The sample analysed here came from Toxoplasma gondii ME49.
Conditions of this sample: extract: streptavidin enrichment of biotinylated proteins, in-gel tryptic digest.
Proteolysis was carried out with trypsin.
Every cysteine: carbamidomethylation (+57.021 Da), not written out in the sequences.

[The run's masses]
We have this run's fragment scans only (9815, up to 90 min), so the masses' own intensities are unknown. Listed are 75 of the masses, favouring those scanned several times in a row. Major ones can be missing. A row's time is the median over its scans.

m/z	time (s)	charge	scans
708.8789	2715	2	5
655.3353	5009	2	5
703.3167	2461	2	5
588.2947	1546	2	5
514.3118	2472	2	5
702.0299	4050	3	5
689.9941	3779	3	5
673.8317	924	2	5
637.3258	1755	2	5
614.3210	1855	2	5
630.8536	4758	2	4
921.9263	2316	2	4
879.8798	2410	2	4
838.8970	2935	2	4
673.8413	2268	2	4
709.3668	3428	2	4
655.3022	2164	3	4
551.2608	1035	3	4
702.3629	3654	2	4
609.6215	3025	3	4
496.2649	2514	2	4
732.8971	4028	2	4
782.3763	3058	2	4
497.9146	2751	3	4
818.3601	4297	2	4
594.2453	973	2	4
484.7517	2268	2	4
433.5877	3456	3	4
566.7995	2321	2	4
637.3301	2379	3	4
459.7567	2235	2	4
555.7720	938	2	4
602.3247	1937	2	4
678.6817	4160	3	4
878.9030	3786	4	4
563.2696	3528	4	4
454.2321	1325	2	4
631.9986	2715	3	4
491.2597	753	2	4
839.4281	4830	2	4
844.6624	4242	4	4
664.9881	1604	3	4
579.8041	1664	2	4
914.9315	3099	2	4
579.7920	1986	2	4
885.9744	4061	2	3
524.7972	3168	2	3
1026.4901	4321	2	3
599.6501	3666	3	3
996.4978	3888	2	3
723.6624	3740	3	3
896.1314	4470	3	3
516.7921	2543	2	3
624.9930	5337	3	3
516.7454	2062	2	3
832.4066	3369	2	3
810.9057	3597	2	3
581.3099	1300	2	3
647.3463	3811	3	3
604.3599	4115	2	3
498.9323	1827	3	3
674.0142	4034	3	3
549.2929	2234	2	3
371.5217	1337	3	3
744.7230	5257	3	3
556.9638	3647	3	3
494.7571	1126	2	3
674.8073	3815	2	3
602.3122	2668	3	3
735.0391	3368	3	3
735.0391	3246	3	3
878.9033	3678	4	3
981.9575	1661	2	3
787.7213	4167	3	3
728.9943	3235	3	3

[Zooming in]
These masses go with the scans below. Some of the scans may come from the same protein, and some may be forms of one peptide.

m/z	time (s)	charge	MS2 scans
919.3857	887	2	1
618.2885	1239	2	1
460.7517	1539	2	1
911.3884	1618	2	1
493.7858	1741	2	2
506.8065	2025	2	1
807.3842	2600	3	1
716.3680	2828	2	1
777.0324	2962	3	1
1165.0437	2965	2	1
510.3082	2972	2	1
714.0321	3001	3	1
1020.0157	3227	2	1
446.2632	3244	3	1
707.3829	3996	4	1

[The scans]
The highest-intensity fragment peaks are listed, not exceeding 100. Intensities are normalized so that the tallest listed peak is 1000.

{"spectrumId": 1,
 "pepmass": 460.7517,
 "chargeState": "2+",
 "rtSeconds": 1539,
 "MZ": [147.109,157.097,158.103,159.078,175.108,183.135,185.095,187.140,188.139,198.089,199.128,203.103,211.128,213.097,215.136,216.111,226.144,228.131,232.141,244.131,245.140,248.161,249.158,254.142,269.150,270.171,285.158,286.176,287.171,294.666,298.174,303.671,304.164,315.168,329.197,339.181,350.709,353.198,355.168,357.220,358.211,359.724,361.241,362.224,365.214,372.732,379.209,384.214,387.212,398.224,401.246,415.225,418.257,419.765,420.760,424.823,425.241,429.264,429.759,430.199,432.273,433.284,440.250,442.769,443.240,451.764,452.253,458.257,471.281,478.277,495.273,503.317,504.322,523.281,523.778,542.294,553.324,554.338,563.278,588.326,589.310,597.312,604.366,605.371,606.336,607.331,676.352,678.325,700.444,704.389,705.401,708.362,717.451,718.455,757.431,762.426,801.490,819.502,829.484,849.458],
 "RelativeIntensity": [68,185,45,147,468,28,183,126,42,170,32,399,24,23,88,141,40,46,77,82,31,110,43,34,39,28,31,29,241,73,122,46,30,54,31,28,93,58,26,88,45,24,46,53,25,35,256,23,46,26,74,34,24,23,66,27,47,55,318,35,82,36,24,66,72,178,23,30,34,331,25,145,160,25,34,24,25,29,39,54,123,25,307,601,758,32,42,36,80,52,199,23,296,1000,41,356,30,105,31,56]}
Ion assignments: y2 +GR at 232.141, y3 +F at 379.209, y4 +V at 478.277, y5 +Q at 606.336, y5++ at 303.671, y6 +V at 705.401, y7 +G at 762.426, y8 +S at 849.458, b2 +AS at 159.078, b4 +GV at 315.168, b6 +QV at 542.294, y5-NH3 at 589.310, b3-H2O at 198.089, a4 at 287.171, internal SGV at 244.131, internal GVQ at 285.158, internal VFG at 304.164
Leading candidate: ASGVQVFGR
Certainty: 99%
From: RNA recognition motif 2 protein (TGME49_313910, S8EXT8)

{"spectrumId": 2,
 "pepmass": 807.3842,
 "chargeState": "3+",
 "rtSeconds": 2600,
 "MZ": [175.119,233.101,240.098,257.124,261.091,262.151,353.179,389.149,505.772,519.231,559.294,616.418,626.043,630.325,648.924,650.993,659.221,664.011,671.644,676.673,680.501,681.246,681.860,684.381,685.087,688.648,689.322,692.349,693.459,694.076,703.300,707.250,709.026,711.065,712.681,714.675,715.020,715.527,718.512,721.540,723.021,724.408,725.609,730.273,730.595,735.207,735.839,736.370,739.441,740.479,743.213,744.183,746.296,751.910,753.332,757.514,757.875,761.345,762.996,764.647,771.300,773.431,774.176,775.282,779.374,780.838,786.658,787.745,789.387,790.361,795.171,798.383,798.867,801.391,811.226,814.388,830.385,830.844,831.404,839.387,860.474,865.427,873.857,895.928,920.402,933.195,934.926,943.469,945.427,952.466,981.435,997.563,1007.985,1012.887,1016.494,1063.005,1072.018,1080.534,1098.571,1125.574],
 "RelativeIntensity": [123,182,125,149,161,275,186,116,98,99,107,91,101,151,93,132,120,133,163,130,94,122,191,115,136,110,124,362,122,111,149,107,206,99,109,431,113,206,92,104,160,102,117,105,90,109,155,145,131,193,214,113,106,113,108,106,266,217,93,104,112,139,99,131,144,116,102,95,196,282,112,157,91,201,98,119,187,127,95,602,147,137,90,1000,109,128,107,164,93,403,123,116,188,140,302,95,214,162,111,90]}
Ion assignments: y1 +R at 175.119, y4 +QQQ at 559.294, y6 +TI at 773.431, y9 +QHS at 1125.574, y13++ at 839.387, y14++ +L at 895.928, y15++ +L at 952.466, y16++ +Q at 1016.494, y17++ +Q at 1080.534, b2 +ME at 261.091, b3 +Q at 389.149, b12++ at 780.838, y13-H2O++ at 830.385, y15-H2O++ at 943.469, y16-NH3++ at 1007.985, y17-NH3++ at 1072.018, parent-H2O+++ at 801.391
Leading candidate: MEQQLLYMEEQHSTIQQQR
Certainty: 99%
From: RNA recognition motif 2 protein (TGME49_313910, S8EXT8)

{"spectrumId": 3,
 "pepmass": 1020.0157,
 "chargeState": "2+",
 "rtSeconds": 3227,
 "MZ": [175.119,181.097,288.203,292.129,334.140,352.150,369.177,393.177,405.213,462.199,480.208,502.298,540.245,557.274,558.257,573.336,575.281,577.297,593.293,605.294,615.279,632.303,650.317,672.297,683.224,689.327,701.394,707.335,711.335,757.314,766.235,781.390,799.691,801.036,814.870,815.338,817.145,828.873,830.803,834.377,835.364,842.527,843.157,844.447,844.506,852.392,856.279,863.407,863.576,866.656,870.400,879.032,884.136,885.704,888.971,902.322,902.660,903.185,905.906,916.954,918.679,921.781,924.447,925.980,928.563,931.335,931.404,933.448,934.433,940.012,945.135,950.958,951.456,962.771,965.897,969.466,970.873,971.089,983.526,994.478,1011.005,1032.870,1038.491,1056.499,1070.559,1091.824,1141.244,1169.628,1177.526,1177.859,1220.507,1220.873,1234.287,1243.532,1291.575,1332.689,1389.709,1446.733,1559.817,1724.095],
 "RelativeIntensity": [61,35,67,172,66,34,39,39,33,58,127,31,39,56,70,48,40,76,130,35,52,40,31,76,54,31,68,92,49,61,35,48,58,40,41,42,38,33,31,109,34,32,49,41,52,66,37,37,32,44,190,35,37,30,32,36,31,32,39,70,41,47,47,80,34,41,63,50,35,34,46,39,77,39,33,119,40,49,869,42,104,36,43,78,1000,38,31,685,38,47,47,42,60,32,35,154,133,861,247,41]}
Ion assignments: y1 +R at 175.119, y2 +L at 288.203, y4 +DV at 502.298, y5 +A at 573.336, y6 +Q at 701.394, y9 +PGQ at 983.526, y10 +S at 1070.559, y11 +V at 1169.628, y12 +Y at 1332.689, y13 +G at 1389.709, y14 +G at 1446.733, y15 +L at 1559.817, y16++ +Q at 844.447, y17++ +Y at 925.980, b3 +STY at 352.150, b4 +Q at 480.208, b5 +L at 593.293, b6 +G at 650.317, b7 +G at 707.335, b8 +Y at 870.400, b9 +V at 969.466, b10 +S at 1056.499, b3-H2O at 334.140, b4-H2O at 462.199, b5-H2O at 575.281, b6-H2O at 632.303, b7-H2O at 689.327, b8-H2O at 852.392, b9-H2O at 951.456, b10-H2O at 1038.491, parent-H2O++ at 1011.005, internal YQ at 292.129, internal TYQ at 393.177, internal YQL at 405.213
Leading candidate: STYQLGGYVSPGQQADVLR
Certainty: 99%
From: RNA recognition motif 2 protein (TGME49_313910, S8EXT8)

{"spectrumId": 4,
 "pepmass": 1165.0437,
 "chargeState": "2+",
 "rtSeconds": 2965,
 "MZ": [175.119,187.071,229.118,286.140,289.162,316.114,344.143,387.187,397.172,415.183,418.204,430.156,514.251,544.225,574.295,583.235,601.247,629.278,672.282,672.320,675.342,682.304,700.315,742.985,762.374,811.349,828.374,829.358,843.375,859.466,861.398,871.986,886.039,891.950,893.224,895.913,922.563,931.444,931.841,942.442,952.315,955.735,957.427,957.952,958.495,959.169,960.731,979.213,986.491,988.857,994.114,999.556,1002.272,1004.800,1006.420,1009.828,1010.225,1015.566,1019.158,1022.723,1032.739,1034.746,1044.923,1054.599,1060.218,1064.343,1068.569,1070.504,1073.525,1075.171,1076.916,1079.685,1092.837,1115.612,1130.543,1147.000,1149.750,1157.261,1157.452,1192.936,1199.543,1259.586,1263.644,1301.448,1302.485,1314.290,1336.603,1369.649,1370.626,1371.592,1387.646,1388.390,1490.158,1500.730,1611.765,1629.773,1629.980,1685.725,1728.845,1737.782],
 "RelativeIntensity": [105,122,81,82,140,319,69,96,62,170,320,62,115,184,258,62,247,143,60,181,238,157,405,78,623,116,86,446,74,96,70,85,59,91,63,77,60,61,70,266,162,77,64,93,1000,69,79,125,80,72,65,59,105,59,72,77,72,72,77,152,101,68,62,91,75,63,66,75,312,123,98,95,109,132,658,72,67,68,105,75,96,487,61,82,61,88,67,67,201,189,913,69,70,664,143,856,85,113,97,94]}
Ion assignments: y1 +R at 175.119, y2 +N at 289.162, y3 +E at 418.204, y5 +GV at 574.295, y6 +T at 675.342, y7 +S at 762.374, y9 +PV at 958.495, y10 +D at 1073.525, y11 +G at 1130.543, y12 +E at 1259.586, y13 +Q at 1387.646, y14 +I at 1500.730, y15 +E at 1629.773, y16 +V at 1728.845, y18++ +EG at 957.952, b2 +AD at 187.071, b3 +E at 316.114, b4 +V at 415.183, b5 +E at 544.225, b6 +G at 601.247, b7 +V at 700.315, b8 +E at 829.358, b9 +I at 942.442, b10 +Q at 1070.504, b11 +E at 1199.543, b13 +GD at 1371.592, y13-NH3 at 1370.626, y15-H2O at 1611.765, b4-H2O at 397.172, b6-H2O at 583.235, b7-H2O at 682.304, b8-H2O at 811.349, b17-H2O at 1737.782, a4 at 387.187, a7 at 672.320, internal EV at 229.118, internal VEG at 286.140, internal DEV at 344.143, internal QEGD at 430.156
Leading candidate: ADEVEGVEIQEGDPVSTGVENR
Certainty: 99%
From: RNA recognition motif 2 protein (TGME49_313910, S8EXT8)

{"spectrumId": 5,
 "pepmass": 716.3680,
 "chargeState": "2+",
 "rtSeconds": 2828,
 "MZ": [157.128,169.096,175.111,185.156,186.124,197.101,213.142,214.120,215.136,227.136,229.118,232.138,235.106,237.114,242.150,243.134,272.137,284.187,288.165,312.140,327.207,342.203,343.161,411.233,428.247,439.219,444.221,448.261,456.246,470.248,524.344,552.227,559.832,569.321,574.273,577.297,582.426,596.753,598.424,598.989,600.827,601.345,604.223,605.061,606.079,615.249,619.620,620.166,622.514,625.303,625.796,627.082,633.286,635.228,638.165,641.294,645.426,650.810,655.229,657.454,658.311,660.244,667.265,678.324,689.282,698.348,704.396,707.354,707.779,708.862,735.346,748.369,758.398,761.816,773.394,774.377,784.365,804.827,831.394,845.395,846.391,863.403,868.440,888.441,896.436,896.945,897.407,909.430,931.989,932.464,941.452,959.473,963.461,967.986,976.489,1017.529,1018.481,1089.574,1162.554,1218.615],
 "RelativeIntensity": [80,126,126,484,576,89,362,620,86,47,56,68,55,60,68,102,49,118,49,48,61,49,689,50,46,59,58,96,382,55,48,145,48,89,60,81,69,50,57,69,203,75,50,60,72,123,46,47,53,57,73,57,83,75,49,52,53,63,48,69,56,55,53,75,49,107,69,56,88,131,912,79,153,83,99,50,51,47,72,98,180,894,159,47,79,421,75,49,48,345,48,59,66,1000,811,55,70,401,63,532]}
Ion assignments: y5 at 678.324, y6 +G at 735.346, y7 +Q at 863.403, y8 +L at 976.489, y9 +L at 1089.574, y10 +E at 1218.615, b2 +NV at 214.120, b3 +E at 343.161, b4 +L at 456.246, y7-H2O at 845.395, b4-NH3 at 439.219, a2 at 186.124, internal VE at 229.118, internal LQ at 242.150, internal EL at 243.134, internal VEL at 342.203
Leading candidate: NVELLQGTECLR
Certainty: 99%
From: RNA recognition motif 2 protein (TGME49_313910, S8EXT8)

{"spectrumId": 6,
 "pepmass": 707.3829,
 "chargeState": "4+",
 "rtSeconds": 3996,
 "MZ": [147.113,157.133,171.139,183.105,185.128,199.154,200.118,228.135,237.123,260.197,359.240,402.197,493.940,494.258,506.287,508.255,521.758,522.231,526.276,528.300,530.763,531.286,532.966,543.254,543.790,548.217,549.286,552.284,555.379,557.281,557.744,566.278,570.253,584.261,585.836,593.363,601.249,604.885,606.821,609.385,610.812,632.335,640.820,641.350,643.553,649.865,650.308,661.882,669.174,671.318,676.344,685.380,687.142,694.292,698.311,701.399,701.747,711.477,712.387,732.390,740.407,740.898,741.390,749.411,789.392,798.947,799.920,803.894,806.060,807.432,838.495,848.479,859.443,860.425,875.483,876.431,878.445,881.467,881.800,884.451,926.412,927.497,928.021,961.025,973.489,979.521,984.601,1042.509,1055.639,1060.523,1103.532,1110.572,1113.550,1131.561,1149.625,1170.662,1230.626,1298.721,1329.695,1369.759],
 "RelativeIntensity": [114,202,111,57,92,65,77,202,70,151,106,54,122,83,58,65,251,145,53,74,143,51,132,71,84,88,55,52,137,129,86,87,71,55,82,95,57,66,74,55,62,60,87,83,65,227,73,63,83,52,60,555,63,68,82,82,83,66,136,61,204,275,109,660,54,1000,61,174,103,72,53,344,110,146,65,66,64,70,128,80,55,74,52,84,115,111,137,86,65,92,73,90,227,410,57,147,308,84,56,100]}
Ion assignments: y1 +K at 147.113, y2 +L at 260.197, y8 at 984.601, y9 +A at 1055.639, y10 +D at 1170.662, y10++ at 585.836, y11 +Q at 1298.721, y11++ at 649.865, y12 +A at 1369.759, y12++ at 685.380, y13++ +Q at 749.411, y14++ +V at 798.947, y14+++ at 532.966, y15++ +V at 848.479, y23+++ at 881.467, b2 +AI at 185.128, b7 at 859.443, b8 +N at 973.489, b9 +S at 1060.523, b9++ at 530.763, b10 +A at 1131.561, b10++ at 566.278, b11 +V at 1230.626, b12 +V at 1329.695, y11-NH3++ at 641.350, y13-H2O++ at 740.407, y13-NH3++ at 740.898, y16-NH3++ at 875.483, b9-H2O at 1042.509, b9-H2O++ at 521.758, b10-H2O at 1113.550, b10-H2O++ at 557.281, a2 at 157.133, internal LN at 228.135, y23+++ isotope at 881.800
Leading candidate: AILNHYFNSAVVQAQDASWRPVVLK
Certainty: 99%
From: RNA recognition motif 2 protein (TGME49_313910, S8EXT8)
Another precursor seems to contribute: TYGLTALYDQLR (2+, m/z 707.37): y4 at 531.286, y6 at 807.432, y8 at 979.521, y10 at 1149.625

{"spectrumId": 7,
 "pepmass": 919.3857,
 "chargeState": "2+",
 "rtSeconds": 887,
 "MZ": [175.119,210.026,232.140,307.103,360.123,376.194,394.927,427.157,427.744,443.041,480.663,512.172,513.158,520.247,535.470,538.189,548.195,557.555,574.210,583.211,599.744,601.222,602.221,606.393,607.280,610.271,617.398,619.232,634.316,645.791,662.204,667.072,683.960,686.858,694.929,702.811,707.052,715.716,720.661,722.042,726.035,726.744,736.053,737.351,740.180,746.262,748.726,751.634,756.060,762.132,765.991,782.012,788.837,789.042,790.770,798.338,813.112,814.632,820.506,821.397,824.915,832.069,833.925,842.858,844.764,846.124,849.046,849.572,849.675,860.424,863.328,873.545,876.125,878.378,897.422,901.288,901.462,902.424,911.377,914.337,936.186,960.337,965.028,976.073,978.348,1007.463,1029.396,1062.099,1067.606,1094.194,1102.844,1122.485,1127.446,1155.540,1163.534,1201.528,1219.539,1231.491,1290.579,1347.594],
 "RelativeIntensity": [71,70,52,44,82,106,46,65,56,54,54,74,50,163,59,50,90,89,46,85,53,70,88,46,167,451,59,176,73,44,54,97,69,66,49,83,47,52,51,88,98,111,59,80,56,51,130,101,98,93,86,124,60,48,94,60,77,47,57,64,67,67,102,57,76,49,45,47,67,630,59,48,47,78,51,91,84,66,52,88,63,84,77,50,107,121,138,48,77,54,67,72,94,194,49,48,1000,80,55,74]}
Ion assignments: y1 +R at 175.119, y2 +G at 232.140, y4 +GS at 376.194, y6 +GS at 520.247, y7 +S at 607.280, y10 +PGV at 860.424, y11 +M(ox) at 1007.463, y12 +D at 1122.485, y13 +P at 1219.539, y13++ at 610.271, y14 +A at 1290.579, y14++ at 645.791, y15 +G at 1347.594, y16++ +G at 702.811, y18++ +GD at 788.837, b7 at 548.195, b8 +A at 619.232, b11 +PDM(ox) at 978.348, b14 +PGV at 1231.491, y13-CH4SO at 1155.540, y13-H2O at 1201.528, b8-H2O at 601.222, b11-H2O at 960.337, internal PDM(ox) at 360.123
Leading candidate: SSSGDGGAPDM(ox)PGVSGSGSGR
Certainty: 99%
From: RNA recognition motif 2 protein (TGME49_313910, S8EXT8)

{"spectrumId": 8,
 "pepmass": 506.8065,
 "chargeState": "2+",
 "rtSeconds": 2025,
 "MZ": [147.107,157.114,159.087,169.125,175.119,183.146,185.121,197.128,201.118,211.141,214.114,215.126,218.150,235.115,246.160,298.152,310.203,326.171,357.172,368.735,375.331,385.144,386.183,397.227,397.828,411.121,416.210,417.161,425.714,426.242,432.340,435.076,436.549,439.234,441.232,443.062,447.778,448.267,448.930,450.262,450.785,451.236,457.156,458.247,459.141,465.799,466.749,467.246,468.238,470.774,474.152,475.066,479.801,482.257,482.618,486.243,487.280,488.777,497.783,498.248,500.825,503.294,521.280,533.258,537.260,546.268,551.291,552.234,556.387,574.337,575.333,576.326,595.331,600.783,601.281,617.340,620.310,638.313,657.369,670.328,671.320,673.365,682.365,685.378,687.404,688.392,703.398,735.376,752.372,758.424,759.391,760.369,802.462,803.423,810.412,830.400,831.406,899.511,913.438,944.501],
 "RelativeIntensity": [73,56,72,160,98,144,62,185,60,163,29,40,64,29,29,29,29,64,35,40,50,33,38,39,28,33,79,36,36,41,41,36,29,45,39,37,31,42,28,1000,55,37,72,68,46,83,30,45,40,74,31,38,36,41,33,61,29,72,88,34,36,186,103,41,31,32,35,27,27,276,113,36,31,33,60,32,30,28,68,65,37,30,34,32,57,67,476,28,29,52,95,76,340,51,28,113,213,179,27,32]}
Ion assignments: y2 +AK at 218.150, y7 at 703.398, y8 +V at 802.462, y9 +P at 899.511, y9++ at 450.262, b2 +LP at 211.141, b7 at 682.365, y7-H2O at 685.378, a2 at 183.146, internal PVE at 326.171
Leading candidate: LPVEAATLAK
Certainty: 95%
From: Uncharacterized protein (TGME49_221400, S8FAZ4)

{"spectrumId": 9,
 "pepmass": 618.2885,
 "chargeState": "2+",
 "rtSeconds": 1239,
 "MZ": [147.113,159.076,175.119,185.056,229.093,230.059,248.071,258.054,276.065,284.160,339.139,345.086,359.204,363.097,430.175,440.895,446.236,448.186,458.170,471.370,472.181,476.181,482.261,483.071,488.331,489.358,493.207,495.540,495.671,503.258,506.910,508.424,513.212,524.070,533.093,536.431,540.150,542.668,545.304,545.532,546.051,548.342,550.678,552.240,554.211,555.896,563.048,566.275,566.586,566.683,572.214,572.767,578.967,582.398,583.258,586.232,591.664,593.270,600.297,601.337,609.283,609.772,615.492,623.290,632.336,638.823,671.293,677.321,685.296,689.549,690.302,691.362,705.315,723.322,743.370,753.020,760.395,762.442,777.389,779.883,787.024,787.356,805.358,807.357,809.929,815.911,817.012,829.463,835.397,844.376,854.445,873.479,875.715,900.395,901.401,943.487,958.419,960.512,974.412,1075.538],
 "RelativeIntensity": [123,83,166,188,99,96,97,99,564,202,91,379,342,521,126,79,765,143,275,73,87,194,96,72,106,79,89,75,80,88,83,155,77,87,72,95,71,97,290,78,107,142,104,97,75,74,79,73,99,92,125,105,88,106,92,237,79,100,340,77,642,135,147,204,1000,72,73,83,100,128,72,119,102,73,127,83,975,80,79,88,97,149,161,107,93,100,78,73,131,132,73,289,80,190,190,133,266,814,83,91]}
Ion assignments: y1 +R at 175.119, y3 +PS at 359.204, y4 +S at 446.236, y5 +V at 545.304, y6 +S at 632.336, y7 +Q at 760.395, y8 +L at 873.479, y9 +S at 960.512, y10 +D at 1075.538, b2 +CD at 276.065, b3 +S at 363.097, b4 +L at 476.181, y7-NH3 at 743.370, y9-NH3 at 943.487, b2-H2O at 258.054, b3-H2O at 345.086, b4-H2O at 458.170, b5-H2O at 586.232, a2 at 248.071, a4 at 448.186, parent-H2O++ at 609.283, parent-NH3++ at 609.772, internal VSP at 284.160
Leading candidate: CDSLQSVSPSR
Certainty: 99%
From: RNA recognition motif 2 protein (TGME49_313910, S8EXT8)

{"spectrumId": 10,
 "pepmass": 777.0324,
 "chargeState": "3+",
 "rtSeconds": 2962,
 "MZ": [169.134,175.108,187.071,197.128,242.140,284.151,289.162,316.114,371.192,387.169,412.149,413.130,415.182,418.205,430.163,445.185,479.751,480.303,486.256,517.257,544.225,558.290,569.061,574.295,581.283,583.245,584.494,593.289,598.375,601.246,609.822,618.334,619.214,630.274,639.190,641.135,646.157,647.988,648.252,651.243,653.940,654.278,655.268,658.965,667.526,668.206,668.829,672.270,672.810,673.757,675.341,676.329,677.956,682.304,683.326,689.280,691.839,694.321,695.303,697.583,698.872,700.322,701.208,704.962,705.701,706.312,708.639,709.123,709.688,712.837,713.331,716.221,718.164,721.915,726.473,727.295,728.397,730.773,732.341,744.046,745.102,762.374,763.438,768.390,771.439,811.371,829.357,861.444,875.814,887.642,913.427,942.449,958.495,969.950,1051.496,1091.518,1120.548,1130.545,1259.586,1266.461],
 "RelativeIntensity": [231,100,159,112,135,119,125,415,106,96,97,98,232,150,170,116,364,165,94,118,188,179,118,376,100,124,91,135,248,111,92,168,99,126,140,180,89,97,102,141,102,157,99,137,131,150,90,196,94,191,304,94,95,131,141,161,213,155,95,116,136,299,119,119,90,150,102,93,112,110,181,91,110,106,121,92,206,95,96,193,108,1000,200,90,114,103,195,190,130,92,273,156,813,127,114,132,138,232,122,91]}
The same neutral mass as scan 4, at another charge and at about the same time. Recurring here: scan 4's y2, y3, y5, y6, y7, y9, y11 and y12.
Ion assignments: y2 +NR at 289.162, y3 +E at 418.205, y5 +GV at 574.295, y6 +T at 675.341, y7 +S at 762.374, y8 +V at 861.444, y9 +P at 958.495, y9++ at 479.751, y11 +GD at 1130.545, y12 +E at 1259.586, y13++ +Q at 694.321, b2 +AD at 187.071, b3 +E at 316.114, b4 +V at 415.182, b5 +E at 544.225, b6 +G at 601.246, b8 +VE at 829.357, b9 +I at 942.449, b7-H2O at 682.304, internal EIQ at 371.192
Leading candidate: ADEVEGVEIQEGDPVSTGVENR
Certainty: 99%
From: RNA recognition motif 2 protein (TGME49_313910, S8EXT8)

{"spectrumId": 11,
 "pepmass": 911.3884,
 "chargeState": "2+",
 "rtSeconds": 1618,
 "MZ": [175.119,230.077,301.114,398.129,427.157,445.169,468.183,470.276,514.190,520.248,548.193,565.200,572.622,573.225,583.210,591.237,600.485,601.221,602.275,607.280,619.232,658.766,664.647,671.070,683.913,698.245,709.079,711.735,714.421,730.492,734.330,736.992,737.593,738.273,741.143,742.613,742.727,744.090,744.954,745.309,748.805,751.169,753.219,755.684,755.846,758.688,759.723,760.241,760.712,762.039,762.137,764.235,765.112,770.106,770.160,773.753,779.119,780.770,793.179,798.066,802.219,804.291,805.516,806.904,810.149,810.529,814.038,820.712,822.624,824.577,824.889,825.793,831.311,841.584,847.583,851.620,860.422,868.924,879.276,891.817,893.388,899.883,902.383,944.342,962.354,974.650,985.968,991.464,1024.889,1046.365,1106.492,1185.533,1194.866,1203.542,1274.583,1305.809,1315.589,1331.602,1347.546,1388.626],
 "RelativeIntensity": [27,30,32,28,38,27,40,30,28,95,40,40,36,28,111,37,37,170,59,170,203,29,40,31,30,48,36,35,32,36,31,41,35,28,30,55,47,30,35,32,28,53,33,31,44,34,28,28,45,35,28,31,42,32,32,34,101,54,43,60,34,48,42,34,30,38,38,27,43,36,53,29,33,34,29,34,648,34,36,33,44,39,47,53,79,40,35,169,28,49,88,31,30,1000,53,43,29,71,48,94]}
Relative to scan 7, this peptide measures about 15.99 Da lighter. Recurring here: that scan's b7, b8, y1, y6, y7 and y10. Moved by the same mass, divided by the ion's charge: that scan's b11 to 962.354, y11 to 991.464, y12 to 1106.492, y13 to 1203.542, y13++ to 602.275.
Ion assignments: y1 +R at 175.119, y6 at 520.248, y7 +S at 607.280, y10 +PGV at 860.422, y11 +M at 991.464, y12 +D at 1106.492, y13 +P at 1203.542, y13++ at 602.275, y14 +A at 1274.583, y15 +G at 1331.602, y16 +G at 1388.626, b7 at 548.193, b8 +A at 619.232, b10 +PD at 831.311, b11 +M at 962.354, y13-H2O at 1185.533, b4-H2O at 301.114, b8-H2O at 601.221, b11-H2O at 944.342, a8 at 591.237, parent-H2O++ at 902.383, internal GDG at 230.077
Leading candidate: SSSGDGGAPDMPGVSGSGSGR
Certainty: 99%
From: RNA recognition motif 2 protein (TGME49_313910, S8EXT8)

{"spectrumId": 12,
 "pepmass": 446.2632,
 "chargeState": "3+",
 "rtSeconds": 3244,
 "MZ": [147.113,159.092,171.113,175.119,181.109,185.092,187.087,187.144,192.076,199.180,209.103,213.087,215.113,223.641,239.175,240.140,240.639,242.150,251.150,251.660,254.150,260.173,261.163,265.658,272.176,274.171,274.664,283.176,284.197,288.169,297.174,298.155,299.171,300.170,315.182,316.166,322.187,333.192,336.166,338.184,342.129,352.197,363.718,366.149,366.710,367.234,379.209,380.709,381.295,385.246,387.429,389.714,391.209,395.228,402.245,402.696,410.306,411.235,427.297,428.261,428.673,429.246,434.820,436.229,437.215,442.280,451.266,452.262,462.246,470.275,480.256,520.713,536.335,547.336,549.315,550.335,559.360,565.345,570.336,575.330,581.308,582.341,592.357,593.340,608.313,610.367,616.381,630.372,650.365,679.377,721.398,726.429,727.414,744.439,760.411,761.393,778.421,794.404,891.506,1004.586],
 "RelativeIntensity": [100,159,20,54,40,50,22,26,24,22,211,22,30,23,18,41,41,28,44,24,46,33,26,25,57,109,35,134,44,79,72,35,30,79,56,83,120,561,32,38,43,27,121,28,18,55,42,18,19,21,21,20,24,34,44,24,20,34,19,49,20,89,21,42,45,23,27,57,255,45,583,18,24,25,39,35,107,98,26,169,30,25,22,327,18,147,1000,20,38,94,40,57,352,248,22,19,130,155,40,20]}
Ion assignments: y1 +K at 147.113, y2 +W at 333.192, y3++ +I at 223.641, y4 +L at 559.360, y5 +G at 616.381, y6 +Q at 744.439, b2 +AH at 209.103, b3 +L at 322.187, b4 +G at 379.209, b5 +T at 480.256, b6 +L at 593.340, b6++ at 297.174, b7 +Q at 721.398, b8 +G at 778.421, b8++ at 389.714, b9 +L at 891.506, b10 +I at 1004.586, y2-H2O at 315.182, y2-NH3 at 316.166, y3-NH3 at 429.246, y6-NH3 at 727.414, b5-H2O at 462.246, b6-H2O at 575.330, b6-H2O++ at 288.169, b7-H2O++ at 352.197, b8-H2O at 760.411, b8-NH3 at 761.393, b8-H2O++ at 380.709, a2 at 181.109, a5 at 452.262, a6 at 565.345, internal LG at 171.113, internal LQ at 242.150, internal HL at 251.150, internal IW-CO at 272.176, internal GLI at 284.197, internal LQG at 299.171, internal IW at 300.170, internal LGTL at 385.246, internal GLIW at 470.275, imm W at 159.092
Leading candidate: AHLGTLQGLIWK
Certainty: 99%
From: RNA recognition motif 2 protein (TGME49_313910, S8EXT8)

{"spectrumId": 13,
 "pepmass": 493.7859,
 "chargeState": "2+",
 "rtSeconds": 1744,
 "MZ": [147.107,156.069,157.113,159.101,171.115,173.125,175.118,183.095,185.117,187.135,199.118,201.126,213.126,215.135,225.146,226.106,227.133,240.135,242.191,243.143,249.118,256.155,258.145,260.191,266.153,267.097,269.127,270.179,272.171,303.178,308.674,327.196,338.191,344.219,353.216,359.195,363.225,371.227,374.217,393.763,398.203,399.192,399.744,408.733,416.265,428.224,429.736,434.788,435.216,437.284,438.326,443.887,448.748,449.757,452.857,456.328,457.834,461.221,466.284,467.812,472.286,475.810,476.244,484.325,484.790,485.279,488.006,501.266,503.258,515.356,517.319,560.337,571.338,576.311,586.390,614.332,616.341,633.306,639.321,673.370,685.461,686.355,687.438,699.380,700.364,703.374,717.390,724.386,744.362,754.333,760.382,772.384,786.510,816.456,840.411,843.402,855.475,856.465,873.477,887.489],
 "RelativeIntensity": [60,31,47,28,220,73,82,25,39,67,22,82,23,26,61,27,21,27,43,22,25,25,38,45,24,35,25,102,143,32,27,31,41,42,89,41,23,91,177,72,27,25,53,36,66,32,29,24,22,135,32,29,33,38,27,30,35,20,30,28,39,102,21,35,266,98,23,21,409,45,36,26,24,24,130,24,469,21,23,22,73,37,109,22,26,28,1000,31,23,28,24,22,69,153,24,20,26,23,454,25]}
Ion assignments: y1 +R at 175.118, y2 +Q at 303.178, y3 +A at 374.217, y4 +E at 503.258, y5 +I at 616.341, y5++ at 308.674, y6 +T at 717.390, y6++ at 359.195, y7 +V at 816.456, y7++ at 408.733, y8 +G at 873.477, b2 +LG at 171.115, b3 +V at 270.179, b4 +T at 371.227, y6-H2O at 699.380, y6-NH3 at 700.364, y8-H2O at 855.475, b4-H2O at 353.216, parent-NH3++ at 485.279, internal GVT-H2O at 240.135, internal GVT at 258.145
Leading candidate: LGVTIEAQR
Certainty: 99%
From: RNA recognition motif 2 protein (TGME49_313910, S8EXT8)

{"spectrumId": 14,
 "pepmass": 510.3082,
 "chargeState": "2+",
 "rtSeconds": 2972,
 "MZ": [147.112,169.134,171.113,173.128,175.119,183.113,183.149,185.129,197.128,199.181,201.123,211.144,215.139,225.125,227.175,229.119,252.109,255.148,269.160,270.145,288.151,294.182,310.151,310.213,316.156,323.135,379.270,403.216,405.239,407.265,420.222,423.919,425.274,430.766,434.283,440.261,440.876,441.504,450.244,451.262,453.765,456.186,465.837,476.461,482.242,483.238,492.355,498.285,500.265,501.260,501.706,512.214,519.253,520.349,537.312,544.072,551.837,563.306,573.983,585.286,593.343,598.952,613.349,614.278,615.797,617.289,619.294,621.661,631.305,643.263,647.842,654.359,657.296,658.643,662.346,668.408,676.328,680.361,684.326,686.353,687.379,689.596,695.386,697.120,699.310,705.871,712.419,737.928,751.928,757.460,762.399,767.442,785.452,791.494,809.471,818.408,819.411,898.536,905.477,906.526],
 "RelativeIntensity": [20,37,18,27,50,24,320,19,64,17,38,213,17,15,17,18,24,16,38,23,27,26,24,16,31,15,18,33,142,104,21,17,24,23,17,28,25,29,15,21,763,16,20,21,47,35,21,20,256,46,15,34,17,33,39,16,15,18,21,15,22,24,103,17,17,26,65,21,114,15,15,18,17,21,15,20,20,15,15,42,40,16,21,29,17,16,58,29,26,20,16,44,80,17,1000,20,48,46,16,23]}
Ion assignments: y1 +R at 175.119, y3 +PM at 403.216, y4 +P at 500.265, y5 +L at 613.349, y6 +V at 712.419, y7 +P at 809.471, y7++ at 405.239, y8 +P at 906.526, y8++ at 453.765, b2 +LP at 211.144, b4 +PV at 407.265, b5 +L at 520.349, y2-H2O at 288.151, y4-NH3 at 483.238, y6-NH3 at 695.386, a2 at 183.149, a4 at 379.270, a5 at 492.355, internal PV-CO at 169.134, internal PV at 197.128, internal PPV at 294.182, internal PVL at 310.213
Leading candidate: LPPVLPPMR
Certainty: 99%
From: RNA recognition motif 2 protein (TGME49_313910, S8EXT8)

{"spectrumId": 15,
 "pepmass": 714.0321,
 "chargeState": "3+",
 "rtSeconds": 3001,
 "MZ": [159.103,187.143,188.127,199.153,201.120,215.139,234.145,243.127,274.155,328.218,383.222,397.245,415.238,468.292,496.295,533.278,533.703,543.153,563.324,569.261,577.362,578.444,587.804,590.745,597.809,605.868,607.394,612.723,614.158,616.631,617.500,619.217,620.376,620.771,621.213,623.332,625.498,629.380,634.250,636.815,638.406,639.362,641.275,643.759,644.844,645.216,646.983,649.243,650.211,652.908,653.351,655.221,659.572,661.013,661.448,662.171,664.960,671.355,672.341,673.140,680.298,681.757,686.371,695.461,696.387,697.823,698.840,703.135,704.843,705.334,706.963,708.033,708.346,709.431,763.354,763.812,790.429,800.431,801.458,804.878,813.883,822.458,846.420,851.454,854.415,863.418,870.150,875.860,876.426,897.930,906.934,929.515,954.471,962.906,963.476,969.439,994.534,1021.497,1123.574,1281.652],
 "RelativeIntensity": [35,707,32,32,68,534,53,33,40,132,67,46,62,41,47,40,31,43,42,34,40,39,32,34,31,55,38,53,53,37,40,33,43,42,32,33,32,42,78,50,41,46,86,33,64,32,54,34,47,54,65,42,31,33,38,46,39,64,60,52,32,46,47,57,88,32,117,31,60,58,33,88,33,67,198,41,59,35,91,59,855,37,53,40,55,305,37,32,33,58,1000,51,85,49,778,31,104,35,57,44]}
Ion assignments: y2 +SK at 234.145, y9 at 994.534, y10 +E at 1123.574, y11++ +A at 597.809, y12 +S at 1281.652, y13++ +D at 698.840, y14++ +E at 763.354, y15++ +T at 813.883, y16++ +V at 863.418, y17++ +S at 906.934, y18++ +L at 963.476, b2 +TL at 215.139, y15-H2O++ at 804.878, y16-H2O++ at 854.415, y17-H2O++ at 897.930, y18-H2O++ at 954.471, b4-H2O at 397.245, a2 at 187.143, parent-H2O+++ at 708.033
Leading candidate: TLLSVTEDSAEGFRTPTTSK
Certainty: 99%
From: RNA recognition motif 2 protein (TGME49_313910, S8EXT8)

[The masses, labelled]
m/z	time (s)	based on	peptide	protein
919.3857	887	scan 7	SSSGDGGAPDM(ox)PGVSGSGSGR	RNA recognition motif 2 protein (S8EXT8)
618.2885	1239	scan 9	CDSLQSVSPSR	RNA recognition motif 2 protein (S8EXT8)
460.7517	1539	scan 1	ASGVQVFGR	RNA recognition motif 2 protein (S8EXT8)
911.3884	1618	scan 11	SSSGDGGAPDMPGVSGSGSGR	RNA recognition motif 2 protein (S8EXT8)
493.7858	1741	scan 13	LGVTIEAQR	RNA recognition motif 2 protein (S8EXT8)
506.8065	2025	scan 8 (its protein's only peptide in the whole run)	LPVEAATLAK	Uncharacterized protein (S8FAZ4) (rests on one peptide)
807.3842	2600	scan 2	MEQQLLYMEEQHSTIQQQR	RNA recognition motif 2 protein (S8EXT8)
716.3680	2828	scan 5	NVELLQGTECLR	RNA recognition motif 2 protein (S8EXT8)
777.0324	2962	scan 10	ADEVEGVEIQEGDPVSTGVENR	RNA recognition motif 2 protein (S8EXT8)
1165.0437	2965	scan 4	ADEVEGVEIQEGDPVSTGVENR	RNA recognition motif 2 protein (S8EXT8)
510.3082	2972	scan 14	LPPVLPPMR	RNA recognition motif 2 protein (S8EXT8)
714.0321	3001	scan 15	TLLSVTEDSAEGFRTPTTSK	RNA recognition motif 2 protein (S8EXT8)
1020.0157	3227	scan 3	STYQLGGYVSPGQQADVLR	RNA recognition motif 2 protein (S8EXT8)
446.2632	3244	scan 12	AHLGTLQGLIWK	RNA recognition motif 2 protein (S8EXT8)
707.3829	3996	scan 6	AILNHYFNSAVVQAQDASWRPVVLK	RNA recognition motif 2 protein (S8EXT8)

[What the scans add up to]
- Scans 1, 2, 3, 4, 5, 6, 7, 9, 10, 11, 12, 13, 14 and 15: 12 peptides of RNA recognition motif 2 protein (TGME49_313910, S8EXT8). These scans cover residues 37-48, 68-98, 305-335, 346-364, 375-394, 495-514, 774-798, 824-844 and 860-868 of its 903 residues.